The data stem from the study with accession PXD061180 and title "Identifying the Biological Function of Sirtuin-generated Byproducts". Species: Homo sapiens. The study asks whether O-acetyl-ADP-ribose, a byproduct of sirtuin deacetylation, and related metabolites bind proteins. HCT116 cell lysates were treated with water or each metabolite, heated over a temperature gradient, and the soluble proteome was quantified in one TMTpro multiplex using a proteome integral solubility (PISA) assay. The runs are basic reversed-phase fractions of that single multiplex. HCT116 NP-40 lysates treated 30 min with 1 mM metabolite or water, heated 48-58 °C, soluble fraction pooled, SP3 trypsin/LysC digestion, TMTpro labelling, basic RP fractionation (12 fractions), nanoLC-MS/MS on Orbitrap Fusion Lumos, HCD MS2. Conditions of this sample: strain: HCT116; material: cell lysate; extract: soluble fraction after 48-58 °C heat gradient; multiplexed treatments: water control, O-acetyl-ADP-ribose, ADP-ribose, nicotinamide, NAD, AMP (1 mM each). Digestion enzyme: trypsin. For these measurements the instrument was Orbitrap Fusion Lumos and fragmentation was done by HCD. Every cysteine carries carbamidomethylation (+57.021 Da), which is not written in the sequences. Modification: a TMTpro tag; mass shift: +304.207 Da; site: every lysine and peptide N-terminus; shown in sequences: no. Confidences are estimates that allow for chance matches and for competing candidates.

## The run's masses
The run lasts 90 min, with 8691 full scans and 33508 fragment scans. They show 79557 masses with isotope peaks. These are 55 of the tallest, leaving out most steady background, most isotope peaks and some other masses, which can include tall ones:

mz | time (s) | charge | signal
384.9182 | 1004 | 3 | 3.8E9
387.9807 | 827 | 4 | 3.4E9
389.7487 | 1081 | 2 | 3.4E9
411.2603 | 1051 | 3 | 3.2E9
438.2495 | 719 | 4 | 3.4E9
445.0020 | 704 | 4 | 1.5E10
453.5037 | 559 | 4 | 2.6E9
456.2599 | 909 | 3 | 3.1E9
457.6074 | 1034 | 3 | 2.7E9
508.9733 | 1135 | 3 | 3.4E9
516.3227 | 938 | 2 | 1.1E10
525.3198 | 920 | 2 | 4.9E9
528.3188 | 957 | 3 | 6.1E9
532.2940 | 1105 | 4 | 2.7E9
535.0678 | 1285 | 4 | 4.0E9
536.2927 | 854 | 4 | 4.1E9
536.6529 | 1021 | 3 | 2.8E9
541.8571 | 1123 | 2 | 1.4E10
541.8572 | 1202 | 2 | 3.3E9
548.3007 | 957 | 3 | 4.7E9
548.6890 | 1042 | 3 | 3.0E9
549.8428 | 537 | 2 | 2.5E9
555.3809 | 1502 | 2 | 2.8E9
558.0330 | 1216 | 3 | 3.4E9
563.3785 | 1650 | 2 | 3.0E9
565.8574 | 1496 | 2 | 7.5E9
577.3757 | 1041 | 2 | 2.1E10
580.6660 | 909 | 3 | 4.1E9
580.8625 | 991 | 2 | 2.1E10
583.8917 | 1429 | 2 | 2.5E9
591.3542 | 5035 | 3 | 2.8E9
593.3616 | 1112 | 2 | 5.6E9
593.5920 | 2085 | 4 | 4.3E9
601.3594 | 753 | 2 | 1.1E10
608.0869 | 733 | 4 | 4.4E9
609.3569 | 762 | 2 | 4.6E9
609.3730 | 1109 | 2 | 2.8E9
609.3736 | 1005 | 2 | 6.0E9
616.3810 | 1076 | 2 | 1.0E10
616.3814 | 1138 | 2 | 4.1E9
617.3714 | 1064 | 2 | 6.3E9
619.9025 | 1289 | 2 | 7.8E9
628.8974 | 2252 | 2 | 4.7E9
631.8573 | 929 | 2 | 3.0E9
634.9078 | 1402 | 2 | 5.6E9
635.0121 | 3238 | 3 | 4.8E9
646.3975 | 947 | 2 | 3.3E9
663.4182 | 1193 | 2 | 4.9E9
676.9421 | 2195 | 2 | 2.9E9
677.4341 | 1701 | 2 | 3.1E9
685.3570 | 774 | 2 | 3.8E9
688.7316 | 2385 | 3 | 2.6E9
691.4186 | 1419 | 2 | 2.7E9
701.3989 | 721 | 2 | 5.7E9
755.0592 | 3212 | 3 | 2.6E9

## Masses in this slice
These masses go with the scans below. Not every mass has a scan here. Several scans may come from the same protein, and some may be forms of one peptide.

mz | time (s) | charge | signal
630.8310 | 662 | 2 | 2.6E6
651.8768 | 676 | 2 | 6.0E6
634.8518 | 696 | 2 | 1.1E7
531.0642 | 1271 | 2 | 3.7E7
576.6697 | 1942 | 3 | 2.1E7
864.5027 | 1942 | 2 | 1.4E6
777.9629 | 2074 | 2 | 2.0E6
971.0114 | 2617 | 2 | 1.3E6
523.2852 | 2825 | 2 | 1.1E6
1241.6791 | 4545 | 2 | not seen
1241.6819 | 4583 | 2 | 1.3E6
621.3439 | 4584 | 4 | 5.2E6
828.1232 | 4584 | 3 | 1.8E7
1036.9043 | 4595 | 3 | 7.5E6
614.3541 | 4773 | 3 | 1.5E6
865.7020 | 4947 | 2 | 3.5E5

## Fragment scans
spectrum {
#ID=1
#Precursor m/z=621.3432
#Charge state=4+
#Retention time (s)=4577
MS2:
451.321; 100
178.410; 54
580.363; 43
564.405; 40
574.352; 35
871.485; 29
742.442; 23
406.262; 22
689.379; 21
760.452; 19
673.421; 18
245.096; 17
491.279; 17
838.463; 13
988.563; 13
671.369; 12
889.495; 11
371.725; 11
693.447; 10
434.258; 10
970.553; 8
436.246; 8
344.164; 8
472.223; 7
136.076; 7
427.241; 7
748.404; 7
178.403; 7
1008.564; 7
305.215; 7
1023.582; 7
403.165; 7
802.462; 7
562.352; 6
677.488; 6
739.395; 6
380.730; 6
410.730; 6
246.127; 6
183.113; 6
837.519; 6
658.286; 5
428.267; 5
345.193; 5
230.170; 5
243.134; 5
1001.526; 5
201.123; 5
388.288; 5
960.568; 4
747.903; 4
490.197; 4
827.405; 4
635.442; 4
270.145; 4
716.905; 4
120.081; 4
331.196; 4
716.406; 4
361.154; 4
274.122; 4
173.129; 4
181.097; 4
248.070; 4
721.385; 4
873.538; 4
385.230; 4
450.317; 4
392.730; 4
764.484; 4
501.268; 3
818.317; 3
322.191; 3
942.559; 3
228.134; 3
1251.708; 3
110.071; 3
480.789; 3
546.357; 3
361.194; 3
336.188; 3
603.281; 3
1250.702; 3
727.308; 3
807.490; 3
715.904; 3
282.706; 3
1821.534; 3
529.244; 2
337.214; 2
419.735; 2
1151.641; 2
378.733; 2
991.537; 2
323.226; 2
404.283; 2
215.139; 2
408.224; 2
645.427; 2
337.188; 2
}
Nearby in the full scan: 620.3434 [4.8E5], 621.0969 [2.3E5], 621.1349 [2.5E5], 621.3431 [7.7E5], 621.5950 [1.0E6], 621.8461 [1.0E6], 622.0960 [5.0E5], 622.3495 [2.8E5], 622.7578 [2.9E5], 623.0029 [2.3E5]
Best candidate: EGPTLSVPM[+15.9949]VQGECLLK
Assignment confidence: confident, 99%
Other possibilities: none close
From: Zinc phosphodiesterase ELAC protein 2 (ELAC2, Q9BQ52)
Fragment matches: 282.71 y2(2+), 305.22 intact tag, 344.16 internal-VPM[+15.9949], 403.17 internal-ECL, 406.26 a1, 434.26 b1, 451.32 y1, 472.22 internal-PM[+15.9949]VQ, 491.28 b2, 529.24 internal-PM[+15.9949]VQG, 564.41 y2, 658.29 internal-PM[+15.9949]VQGE, 671.37 b4-H2O, 677.49 y3, 689.38 b4, 715.90 y10-CH4SO(2+), 716.41 y10-CH4SO(2+) isotope, 716.91 y10-CH4SO(2+) 2nd isotope, 739.40 y10-NH3(2+), 747.90 y10(2+), 748.40 y10(2+) isotope, 802.46 b5, 837.52 y4, 871.49 b6-H2O, 889.50 b6, 960.57 a7, 970.55 b7-H2O, 988.56 b7, 1023.58 y6, 1151.64 y7, 1250.70 y8, 1251.71 y8 isotope

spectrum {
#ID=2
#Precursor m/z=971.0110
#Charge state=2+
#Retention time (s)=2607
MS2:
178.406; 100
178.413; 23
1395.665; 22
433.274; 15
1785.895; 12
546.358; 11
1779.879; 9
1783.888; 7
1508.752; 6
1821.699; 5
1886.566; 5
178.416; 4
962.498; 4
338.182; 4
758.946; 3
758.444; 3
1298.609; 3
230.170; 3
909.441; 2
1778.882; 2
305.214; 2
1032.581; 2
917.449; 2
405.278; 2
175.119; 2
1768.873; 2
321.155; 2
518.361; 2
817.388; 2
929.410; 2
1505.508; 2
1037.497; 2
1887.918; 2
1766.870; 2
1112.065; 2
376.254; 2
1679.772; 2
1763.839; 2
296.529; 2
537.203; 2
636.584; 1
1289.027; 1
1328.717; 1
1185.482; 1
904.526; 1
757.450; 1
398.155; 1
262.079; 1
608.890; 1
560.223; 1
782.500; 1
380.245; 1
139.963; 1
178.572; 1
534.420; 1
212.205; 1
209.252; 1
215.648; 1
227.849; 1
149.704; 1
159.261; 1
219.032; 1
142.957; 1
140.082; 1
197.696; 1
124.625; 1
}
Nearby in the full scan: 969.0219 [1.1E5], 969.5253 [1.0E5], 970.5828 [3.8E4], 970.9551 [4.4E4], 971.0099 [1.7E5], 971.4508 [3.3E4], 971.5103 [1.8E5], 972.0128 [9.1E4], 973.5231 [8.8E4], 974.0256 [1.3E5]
Best candidate: QLPNFQQSVQEYR
Assignment confidence: confident, 99%
Other possibilities: none close
From: Zinc phosphodiesterase ELAC protein 2 (ELAC2, Q9BQ52)
Fragment matches: 175.12 y1, 305.21 intact tag, 321.16 y2-NH3, 338.18 y2, 405.28 a1, 433.27 b1, 518.36 a2, 546.36 b2, 757.45 b4, 904.53 b5, 909.44 y7, 962.50 precursor-NH3(2+), 1032.58 b6, 1037.50 y8, 1298.61 y10, 1328.72 b9-H2O, 1395.67 y11, 1508.75 y12

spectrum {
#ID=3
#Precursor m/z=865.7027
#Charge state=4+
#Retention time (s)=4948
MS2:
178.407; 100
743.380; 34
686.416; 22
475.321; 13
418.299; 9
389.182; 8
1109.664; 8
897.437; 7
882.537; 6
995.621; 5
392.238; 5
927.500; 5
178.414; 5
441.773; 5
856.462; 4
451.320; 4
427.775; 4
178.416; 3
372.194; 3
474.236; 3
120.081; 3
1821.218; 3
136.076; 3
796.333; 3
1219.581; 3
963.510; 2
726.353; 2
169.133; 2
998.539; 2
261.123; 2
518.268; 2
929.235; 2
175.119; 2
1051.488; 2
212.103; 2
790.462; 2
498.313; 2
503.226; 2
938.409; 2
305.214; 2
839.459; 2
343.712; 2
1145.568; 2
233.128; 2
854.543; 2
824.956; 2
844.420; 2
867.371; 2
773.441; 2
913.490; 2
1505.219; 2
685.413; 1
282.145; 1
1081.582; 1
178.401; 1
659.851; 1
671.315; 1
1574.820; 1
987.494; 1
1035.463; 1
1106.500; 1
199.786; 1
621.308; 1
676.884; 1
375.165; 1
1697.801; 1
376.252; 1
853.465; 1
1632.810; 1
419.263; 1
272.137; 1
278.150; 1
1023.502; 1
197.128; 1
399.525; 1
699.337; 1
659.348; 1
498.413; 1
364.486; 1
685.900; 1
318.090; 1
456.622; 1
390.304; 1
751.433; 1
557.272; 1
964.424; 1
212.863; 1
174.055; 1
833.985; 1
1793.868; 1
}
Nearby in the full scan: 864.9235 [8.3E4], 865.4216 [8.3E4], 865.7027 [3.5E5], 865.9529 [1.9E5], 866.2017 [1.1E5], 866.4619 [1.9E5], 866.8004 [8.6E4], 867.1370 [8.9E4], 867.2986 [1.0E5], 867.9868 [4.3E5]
Best candidate: AVPNPVINPYQPAPPSGYFM[+15.9949]AAIPQTQNR picked at isotope +1
Assignment confidence: confident, 99%
Other possibilities: none close
From: Polyadenylate-binding protein 1 (PABPC1, P11940)
Fragment matches: 120.08 Imm-F, 136.08 Imm-Y, 175.12 y1, 272.14 y2-NH3, 282.15 internal-PPS, 305.21 intact tag, 372.19 y6(2+), 375.17 internal-NPY, 376.25 b1, 389.18 internal-PYQ, 475.32 b2, 503.23 internal-NPYQ, 518.27 y4, 557.27 internal-PYQPA, 686.42 b4, 726.35 y6-NH3, 743.38 y6, 854.54 a6, 856.46 y7, 882.54 b6, 897.44 y16(2+), 927.50 y8, 995.62 b7, 998.54 y9, 1081.58 y10-CH4SO, 1109.66 b8, 1145.57 y10, 1632.81 y15-CH4SO, 1793.87 y16

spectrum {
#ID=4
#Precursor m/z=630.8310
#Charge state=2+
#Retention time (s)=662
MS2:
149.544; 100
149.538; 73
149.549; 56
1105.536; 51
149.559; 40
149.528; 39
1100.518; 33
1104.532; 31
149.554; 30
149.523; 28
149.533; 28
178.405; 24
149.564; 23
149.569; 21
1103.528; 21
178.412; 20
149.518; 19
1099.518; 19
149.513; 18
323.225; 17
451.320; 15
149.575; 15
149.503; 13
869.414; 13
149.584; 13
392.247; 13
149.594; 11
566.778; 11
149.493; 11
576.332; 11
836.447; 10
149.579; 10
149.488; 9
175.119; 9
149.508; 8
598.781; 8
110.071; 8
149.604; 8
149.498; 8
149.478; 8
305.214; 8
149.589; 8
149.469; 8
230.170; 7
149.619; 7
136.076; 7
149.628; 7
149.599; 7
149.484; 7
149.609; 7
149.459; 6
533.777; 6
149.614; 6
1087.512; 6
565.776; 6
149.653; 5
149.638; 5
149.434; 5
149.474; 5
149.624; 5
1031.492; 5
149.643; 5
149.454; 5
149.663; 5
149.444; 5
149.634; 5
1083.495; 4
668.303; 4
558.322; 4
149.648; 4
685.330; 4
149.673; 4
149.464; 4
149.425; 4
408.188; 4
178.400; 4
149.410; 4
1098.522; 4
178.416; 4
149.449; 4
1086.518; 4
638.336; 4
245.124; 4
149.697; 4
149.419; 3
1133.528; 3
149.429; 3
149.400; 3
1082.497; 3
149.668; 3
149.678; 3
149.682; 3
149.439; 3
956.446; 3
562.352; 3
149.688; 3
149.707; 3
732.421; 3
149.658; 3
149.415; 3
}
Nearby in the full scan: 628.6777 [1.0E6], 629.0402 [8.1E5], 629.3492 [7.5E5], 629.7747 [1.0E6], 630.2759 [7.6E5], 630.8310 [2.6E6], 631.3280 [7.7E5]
Best candidate: no reliable match

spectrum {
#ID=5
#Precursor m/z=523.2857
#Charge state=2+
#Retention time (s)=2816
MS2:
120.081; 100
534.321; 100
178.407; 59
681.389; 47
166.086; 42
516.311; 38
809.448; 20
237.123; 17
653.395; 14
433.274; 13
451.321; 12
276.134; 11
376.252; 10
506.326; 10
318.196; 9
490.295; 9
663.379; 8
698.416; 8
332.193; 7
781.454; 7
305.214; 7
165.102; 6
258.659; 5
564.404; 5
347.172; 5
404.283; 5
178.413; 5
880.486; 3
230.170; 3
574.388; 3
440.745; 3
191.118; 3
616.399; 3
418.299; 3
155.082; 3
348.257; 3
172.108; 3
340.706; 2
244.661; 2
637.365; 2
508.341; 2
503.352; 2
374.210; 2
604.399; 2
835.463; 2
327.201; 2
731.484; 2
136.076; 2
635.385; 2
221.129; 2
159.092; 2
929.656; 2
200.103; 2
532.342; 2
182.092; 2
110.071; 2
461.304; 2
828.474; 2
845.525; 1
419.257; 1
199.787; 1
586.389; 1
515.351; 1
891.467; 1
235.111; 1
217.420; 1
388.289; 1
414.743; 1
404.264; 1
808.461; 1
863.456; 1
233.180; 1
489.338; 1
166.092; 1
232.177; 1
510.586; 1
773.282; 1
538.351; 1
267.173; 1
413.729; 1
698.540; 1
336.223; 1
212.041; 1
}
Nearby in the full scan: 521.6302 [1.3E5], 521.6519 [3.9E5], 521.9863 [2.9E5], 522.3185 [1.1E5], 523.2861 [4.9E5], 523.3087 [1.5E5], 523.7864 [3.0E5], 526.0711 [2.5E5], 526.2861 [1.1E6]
Best candidate: AGTFQAF
Assignment confidence: confident, 98%
Other possibilities: none close
From: Spectrin alpha chain, non-erythrocytic 1 (SPTAN1, Q13813)
Fragment matches: 120.08 Imm-F, 166.09 y1, 172.11 internal-QA-CO, 200.10 internal-QA, 237.12 y2, 276.13 internal-FQ, 305.21 intact tag, 347.17 y3-H2O, 348.26 a1, 376.25 b1, 433.27 b2, 506.33 a3, 516.31 b3-H2O, 534.32 b3, 653.40 a4, 663.38 b4-H2O, 681.39 b4, 781.45 a5, 809.45 b5, 863.46 b6-NH3, 880.49 b6

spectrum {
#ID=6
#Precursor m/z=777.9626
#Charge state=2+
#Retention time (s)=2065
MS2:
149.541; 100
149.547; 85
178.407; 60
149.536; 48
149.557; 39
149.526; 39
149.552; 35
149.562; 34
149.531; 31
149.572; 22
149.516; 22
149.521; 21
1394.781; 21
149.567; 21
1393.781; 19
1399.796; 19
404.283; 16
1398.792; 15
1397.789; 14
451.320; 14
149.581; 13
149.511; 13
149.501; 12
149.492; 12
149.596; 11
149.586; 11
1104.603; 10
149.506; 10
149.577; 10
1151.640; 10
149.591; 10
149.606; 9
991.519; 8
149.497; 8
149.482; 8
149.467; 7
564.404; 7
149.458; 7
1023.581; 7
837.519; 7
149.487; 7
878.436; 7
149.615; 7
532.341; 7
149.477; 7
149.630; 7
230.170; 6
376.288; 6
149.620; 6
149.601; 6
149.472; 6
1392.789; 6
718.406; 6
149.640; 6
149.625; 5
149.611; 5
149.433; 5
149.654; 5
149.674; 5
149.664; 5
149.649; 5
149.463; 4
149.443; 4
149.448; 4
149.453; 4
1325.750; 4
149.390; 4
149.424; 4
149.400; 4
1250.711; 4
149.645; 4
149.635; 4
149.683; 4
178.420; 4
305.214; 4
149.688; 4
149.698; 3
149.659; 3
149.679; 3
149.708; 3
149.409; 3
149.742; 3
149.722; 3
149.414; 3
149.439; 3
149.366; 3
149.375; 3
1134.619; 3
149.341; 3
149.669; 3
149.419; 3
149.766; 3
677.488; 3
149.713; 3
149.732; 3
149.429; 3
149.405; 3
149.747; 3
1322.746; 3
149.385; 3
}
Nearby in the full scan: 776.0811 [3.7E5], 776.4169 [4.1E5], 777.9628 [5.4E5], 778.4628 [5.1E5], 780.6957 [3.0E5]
Relative to scan 1, the neutral mass is about 927.43 Da lighter. Recurring here: that scan's y1, y2, y3, y4, y6 and y7.
Best candidate: VQGECLLK
Assignment confidence: leaning, 70%
Other possibilities: none close
From: Zinc phosphodiesterase ELAC protein 2 (ELAC2, Q9BQ52), if the peptide is right
Fragment matches: 305.21 intact tag, 376.29 a1, 404.28 b1, 451.32 y1, 532.34 b2, 564.40 y2, 677.49 y3, 718.41 b4, 837.52 y4, 878.44 b5, 991.52 b6, 1023.58 y6, 1104.60 b7, 1134.62 y7-NH3, 1151.64 y7

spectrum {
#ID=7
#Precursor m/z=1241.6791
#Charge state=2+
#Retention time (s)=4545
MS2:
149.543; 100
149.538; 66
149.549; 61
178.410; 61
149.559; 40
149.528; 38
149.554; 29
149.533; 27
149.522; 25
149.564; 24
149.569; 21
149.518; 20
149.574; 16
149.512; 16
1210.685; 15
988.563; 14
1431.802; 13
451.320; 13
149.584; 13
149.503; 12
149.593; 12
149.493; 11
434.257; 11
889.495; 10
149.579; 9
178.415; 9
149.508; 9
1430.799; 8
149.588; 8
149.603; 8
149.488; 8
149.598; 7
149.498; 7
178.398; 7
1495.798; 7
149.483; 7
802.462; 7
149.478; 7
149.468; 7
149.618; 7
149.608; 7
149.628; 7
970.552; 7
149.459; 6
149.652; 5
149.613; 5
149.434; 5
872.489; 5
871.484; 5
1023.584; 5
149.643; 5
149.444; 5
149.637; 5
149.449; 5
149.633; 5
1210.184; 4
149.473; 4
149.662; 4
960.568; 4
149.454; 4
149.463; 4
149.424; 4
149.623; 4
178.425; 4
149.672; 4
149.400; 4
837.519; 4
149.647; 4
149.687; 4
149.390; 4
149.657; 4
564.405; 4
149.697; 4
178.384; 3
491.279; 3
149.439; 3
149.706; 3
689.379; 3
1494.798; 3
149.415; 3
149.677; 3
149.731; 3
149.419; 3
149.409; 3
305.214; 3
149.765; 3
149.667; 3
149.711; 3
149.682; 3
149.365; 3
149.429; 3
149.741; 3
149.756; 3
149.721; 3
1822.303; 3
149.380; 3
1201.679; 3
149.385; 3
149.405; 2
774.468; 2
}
The same neutral mass as scan 1, at another charge. Recurring here: that scan's b4, b5, b6, b7, y1, y2, y4 and y6.
Best candidate: EGPTLSVPM[+15.9949]VQGECLLK
Assignment confidence: fairly confident, 90%
Other possibilities: none close
From: Zinc phosphodiesterase ELAC protein 2 (ELAC2, Q9BQ52)
Fragment matches: 305.21 intact tag, 434.26 b1, 451.32 y1, 491.28 b2, 564.41 y2, 689.38 b4, 774.47 a5, 802.46 b5, 837.52 y4, 871.48 b6-H2O, 872.49 b6-H2O isotope, 889.50 b6, 960.57 a7, 970.55 b7-H2O, 988.56 b7, 1023.58 y6, 1430.80 y10-CH4SO, 1431.80 y10-CH4SO isotope, 1494.80 y10

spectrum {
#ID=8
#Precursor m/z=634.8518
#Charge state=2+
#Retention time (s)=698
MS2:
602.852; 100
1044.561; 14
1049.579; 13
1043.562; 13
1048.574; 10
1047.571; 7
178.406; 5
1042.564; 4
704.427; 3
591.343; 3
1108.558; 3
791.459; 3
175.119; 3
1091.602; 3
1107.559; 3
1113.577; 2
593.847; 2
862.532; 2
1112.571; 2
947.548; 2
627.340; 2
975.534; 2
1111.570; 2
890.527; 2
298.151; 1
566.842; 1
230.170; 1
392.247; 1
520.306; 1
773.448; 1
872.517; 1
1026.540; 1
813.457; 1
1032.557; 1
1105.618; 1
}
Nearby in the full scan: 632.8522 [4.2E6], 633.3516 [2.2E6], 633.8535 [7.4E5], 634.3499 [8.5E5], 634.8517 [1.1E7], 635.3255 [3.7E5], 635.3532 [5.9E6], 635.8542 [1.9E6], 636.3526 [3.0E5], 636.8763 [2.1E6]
Best candidate: SQAISVGM[+15.9949]R
Assignment confidence: fairly confident, 90%
Other possibilities: none close
From: Zinc phosphodiesterase ELAC protein 2 (ELAC2, Q9BQ52)
Fragment matches: 175.12 y1, 392.25 b1, 520.31 b2, 591.34 b3, 602.85 precursor-CH4SO(2+), 704.43 b4, 773.45 b5-H2O, 791.46 b5, 813.46 y8-CH4SO, 862.53 a6, 872.52 b6-H2O, 890.53 b6, 947.55 b7

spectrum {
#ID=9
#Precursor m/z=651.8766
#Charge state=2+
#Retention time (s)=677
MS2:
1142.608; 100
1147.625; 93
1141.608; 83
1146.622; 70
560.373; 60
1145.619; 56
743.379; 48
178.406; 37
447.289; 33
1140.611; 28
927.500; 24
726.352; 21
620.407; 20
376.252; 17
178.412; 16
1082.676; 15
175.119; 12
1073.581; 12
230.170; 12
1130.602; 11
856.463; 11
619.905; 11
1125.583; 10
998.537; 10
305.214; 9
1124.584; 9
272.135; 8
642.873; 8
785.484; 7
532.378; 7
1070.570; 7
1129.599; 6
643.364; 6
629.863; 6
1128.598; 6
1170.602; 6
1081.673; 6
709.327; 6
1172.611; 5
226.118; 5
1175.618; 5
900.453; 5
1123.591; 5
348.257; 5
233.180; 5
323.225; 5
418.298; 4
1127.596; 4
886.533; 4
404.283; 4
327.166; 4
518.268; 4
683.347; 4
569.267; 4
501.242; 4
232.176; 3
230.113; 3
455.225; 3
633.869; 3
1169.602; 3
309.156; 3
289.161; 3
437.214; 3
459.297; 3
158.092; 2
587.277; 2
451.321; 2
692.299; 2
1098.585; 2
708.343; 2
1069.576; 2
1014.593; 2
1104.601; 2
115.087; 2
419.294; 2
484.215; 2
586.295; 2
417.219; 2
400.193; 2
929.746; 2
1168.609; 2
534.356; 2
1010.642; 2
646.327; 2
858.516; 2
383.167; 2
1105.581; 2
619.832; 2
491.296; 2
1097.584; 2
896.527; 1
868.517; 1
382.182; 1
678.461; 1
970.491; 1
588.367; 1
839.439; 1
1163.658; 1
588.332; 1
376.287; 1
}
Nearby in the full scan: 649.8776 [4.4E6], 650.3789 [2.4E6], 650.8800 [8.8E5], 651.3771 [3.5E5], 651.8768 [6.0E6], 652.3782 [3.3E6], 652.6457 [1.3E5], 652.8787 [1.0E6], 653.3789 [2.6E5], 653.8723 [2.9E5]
Best candidate: AAIPQTQNR
Assignment confidence: confident, 99%
Other possibilities: none close
From: Polyadenylate-binding protein 1 (PABPC1, P11940)
Fragment matches: 158.09 y1-NH3, 175.12 y1, 272.14 y2-NH3, 289.16 y2, 305.21 intact tag, 309.16 internal-PQT-H2O, 327.17 internal-PQT, 348.26 a1, 376.25 b1, 400.19 y3-NH3, 417.22 y3, 419.29 a2, 447.29 b2, 455.23 internal-PQTQ, 501.24 y4-NH3, 518.27 y4, 532.38 a3, 560.37 b3, 569.27 internal-PQTQN, 642.87 precursor-H2O(2+), 643.36 precursor-NH3(2+), 646.33 y5, 726.35 y6-NH3, 743.38 y6, 785.48 b5, 839.44 y7-NH3, 856.46 y7, 868.52 b6-H2O, 886.53 b6, 927.50 y8, 1014.59 b7

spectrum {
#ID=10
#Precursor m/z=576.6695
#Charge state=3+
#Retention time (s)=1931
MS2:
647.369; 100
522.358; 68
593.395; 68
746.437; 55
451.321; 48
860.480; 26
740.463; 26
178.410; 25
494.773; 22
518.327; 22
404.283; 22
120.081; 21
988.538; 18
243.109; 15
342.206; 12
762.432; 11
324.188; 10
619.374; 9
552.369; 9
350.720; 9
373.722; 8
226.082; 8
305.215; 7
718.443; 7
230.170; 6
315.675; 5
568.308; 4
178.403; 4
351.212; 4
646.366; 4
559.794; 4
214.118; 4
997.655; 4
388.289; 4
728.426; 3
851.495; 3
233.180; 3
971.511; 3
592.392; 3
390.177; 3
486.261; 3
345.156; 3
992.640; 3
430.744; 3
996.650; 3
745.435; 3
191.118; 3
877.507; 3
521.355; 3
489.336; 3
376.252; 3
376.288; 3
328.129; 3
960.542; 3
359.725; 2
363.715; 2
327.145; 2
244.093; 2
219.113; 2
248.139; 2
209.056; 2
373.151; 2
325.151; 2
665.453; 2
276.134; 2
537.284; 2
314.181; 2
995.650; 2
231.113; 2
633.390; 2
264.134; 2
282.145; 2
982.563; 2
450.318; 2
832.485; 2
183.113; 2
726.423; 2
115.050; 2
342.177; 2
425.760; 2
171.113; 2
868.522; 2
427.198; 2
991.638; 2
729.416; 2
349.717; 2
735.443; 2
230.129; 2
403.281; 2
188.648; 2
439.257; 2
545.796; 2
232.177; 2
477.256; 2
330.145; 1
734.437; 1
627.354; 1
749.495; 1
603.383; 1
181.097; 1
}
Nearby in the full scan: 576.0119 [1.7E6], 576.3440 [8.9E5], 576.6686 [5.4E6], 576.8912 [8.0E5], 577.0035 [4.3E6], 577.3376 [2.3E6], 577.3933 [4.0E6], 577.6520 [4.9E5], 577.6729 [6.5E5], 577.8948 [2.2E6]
Best candidate: VNEVNQFAAK
Assignment confidence: confident, 99%
Other possibilities: none close
From: Spectrin alpha chain, non-erythrocytic 1 (SPTAN1, Q13813)
Fragment matches: 120.08 Imm-F, 191.12 internal-FA-CO, 214.12 internal-VN, 219.11 internal-FA, 226.08 internal-NE-H2O, 243.11 internal-NQ, 244.09 internal-NE, 248.14 internal-QF-CO, 276.13 internal-QF, 305.22 intact tag, 342.18 internal-VNQ, 376.29 a1, 390.18 internal-NQF, 404.28 b1, 451.32 y1, 518.33 b2, 522.36 y2, 593.40 y3, 619.37 a3, 647.37 b3, 718.44 a4, 728.43 b4-H2O, 729.42 b4-NH3, 740.46 y4, 746.44 b4, 832.49 a5, 851.50 y5-NH3, 860.48 b5, 868.52 y5, 960.54 a6, 971.51 b6-NH3, 982.56 y6, 988.54 b6

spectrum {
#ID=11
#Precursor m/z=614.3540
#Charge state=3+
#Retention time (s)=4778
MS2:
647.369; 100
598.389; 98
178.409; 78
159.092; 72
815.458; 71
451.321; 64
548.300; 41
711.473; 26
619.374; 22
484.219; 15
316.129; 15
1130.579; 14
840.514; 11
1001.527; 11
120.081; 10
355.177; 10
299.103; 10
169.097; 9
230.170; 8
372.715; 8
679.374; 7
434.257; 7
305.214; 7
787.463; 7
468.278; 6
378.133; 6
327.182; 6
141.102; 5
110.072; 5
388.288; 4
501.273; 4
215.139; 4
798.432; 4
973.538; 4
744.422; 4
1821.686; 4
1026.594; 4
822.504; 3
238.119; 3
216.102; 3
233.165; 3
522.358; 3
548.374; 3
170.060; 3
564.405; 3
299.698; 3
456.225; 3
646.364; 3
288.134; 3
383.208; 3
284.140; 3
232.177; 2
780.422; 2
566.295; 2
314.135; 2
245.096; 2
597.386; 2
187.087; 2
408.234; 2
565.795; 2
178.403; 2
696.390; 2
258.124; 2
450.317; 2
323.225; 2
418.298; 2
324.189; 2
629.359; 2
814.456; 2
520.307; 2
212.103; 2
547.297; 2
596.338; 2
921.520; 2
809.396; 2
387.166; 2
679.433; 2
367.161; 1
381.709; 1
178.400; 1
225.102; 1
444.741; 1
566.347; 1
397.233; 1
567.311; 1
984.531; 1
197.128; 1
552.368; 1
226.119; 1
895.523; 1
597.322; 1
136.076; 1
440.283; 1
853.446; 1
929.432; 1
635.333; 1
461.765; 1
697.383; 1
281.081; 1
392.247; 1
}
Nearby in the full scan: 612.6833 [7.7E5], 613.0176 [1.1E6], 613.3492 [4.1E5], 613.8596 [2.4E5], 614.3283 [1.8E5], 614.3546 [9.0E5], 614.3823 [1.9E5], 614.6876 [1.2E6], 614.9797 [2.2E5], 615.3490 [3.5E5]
Best candidate: ENVPAWEIFK
Assignment confidence: confident, 99%
Other possibilities: none close
From: RNA helicase aquarius (AQR, O60306)
Fragment matches: 120.08 Imm-F, 141.10 internal-PA-CO, 159.09 Imm-W, 169.10 internal-PA, 197.13 internal-VP, 258.12 internal-AW, 288.13 internal-WE-CO, 299.70 y2(2+), 305.21 intact tag, 316.13 internal-WE, 355.18 internal-PAW, 387.17 internal-AWE, 434.26 b1, 451.32 y1, 484.22 internal-PAWE, 520.31 a2, 548.30 b2, 598.39 y2, 619.37 a3, 629.36 b3-H2O, 647.37 b3, 711.47 y3, 744.42 b4, 787.46 a5, 798.43 b5-NH3, 815.46 b5, 822.50 y4-H2O, 840.51 y4, 1026.59 y5, 1130.58 b7

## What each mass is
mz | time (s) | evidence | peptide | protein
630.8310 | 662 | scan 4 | not assigned | -
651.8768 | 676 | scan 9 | AAIPQTQNR | PABPC1
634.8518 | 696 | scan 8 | SQAISVGM[+15.9949]R | ELAC2
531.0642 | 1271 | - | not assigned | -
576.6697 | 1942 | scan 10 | VNEVNQFAAK | SPTAN1
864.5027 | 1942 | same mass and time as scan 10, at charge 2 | VNEVNQFAAK | SPTAN1
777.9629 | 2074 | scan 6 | VQGECLLK (uncertain) | ELAC2, if the peptide is right
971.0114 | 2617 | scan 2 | QLPNFQQSVQEYR | ELAC2
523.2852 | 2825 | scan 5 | AGTFQAF | SPTAN1
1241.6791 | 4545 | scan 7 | EGPTLSVPM[+15.9949]VQGECLLK | ELAC2
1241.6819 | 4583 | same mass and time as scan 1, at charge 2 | EGPTLSVPM[+15.9949]VQGECLLK | ELAC2
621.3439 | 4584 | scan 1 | EGPTLSVPM[+15.9949]VQGECLLK | ELAC2
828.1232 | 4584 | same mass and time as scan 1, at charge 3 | EGPTLSVPM[+15.9949]VQGECLLK | ELAC2
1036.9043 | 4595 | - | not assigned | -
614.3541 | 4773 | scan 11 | ENVPAWEIFK | AQR
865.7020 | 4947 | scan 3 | AVPNPVINPYQPAPPSGYFM[+15.9949]AAIPQTQNR picked at isotope +1 | PABPC1

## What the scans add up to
- Scans 1, 2, 7 and 8: 3 peptides of Zinc phosphodiesterase ELAC protein 2 (ELAC2, Q9BQ52). These scans cover residues 408-424, 452-464 and 706-714 of its 826 residues. Scan 6 may belong here too.
- Scans 3 and 9: 2 peptides of Polyadenylate-binding protein 1 (PABPC1, P11940). These scans cover residues 391-419 of its 636 residues.
- Scans 5 and 10: 2 peptides of Spectrin alpha chain, non-erythrocytic 1 (SPTAN1, Q13813). These scans cover residues 205-214 and 1392-1398 of its 2472 residues.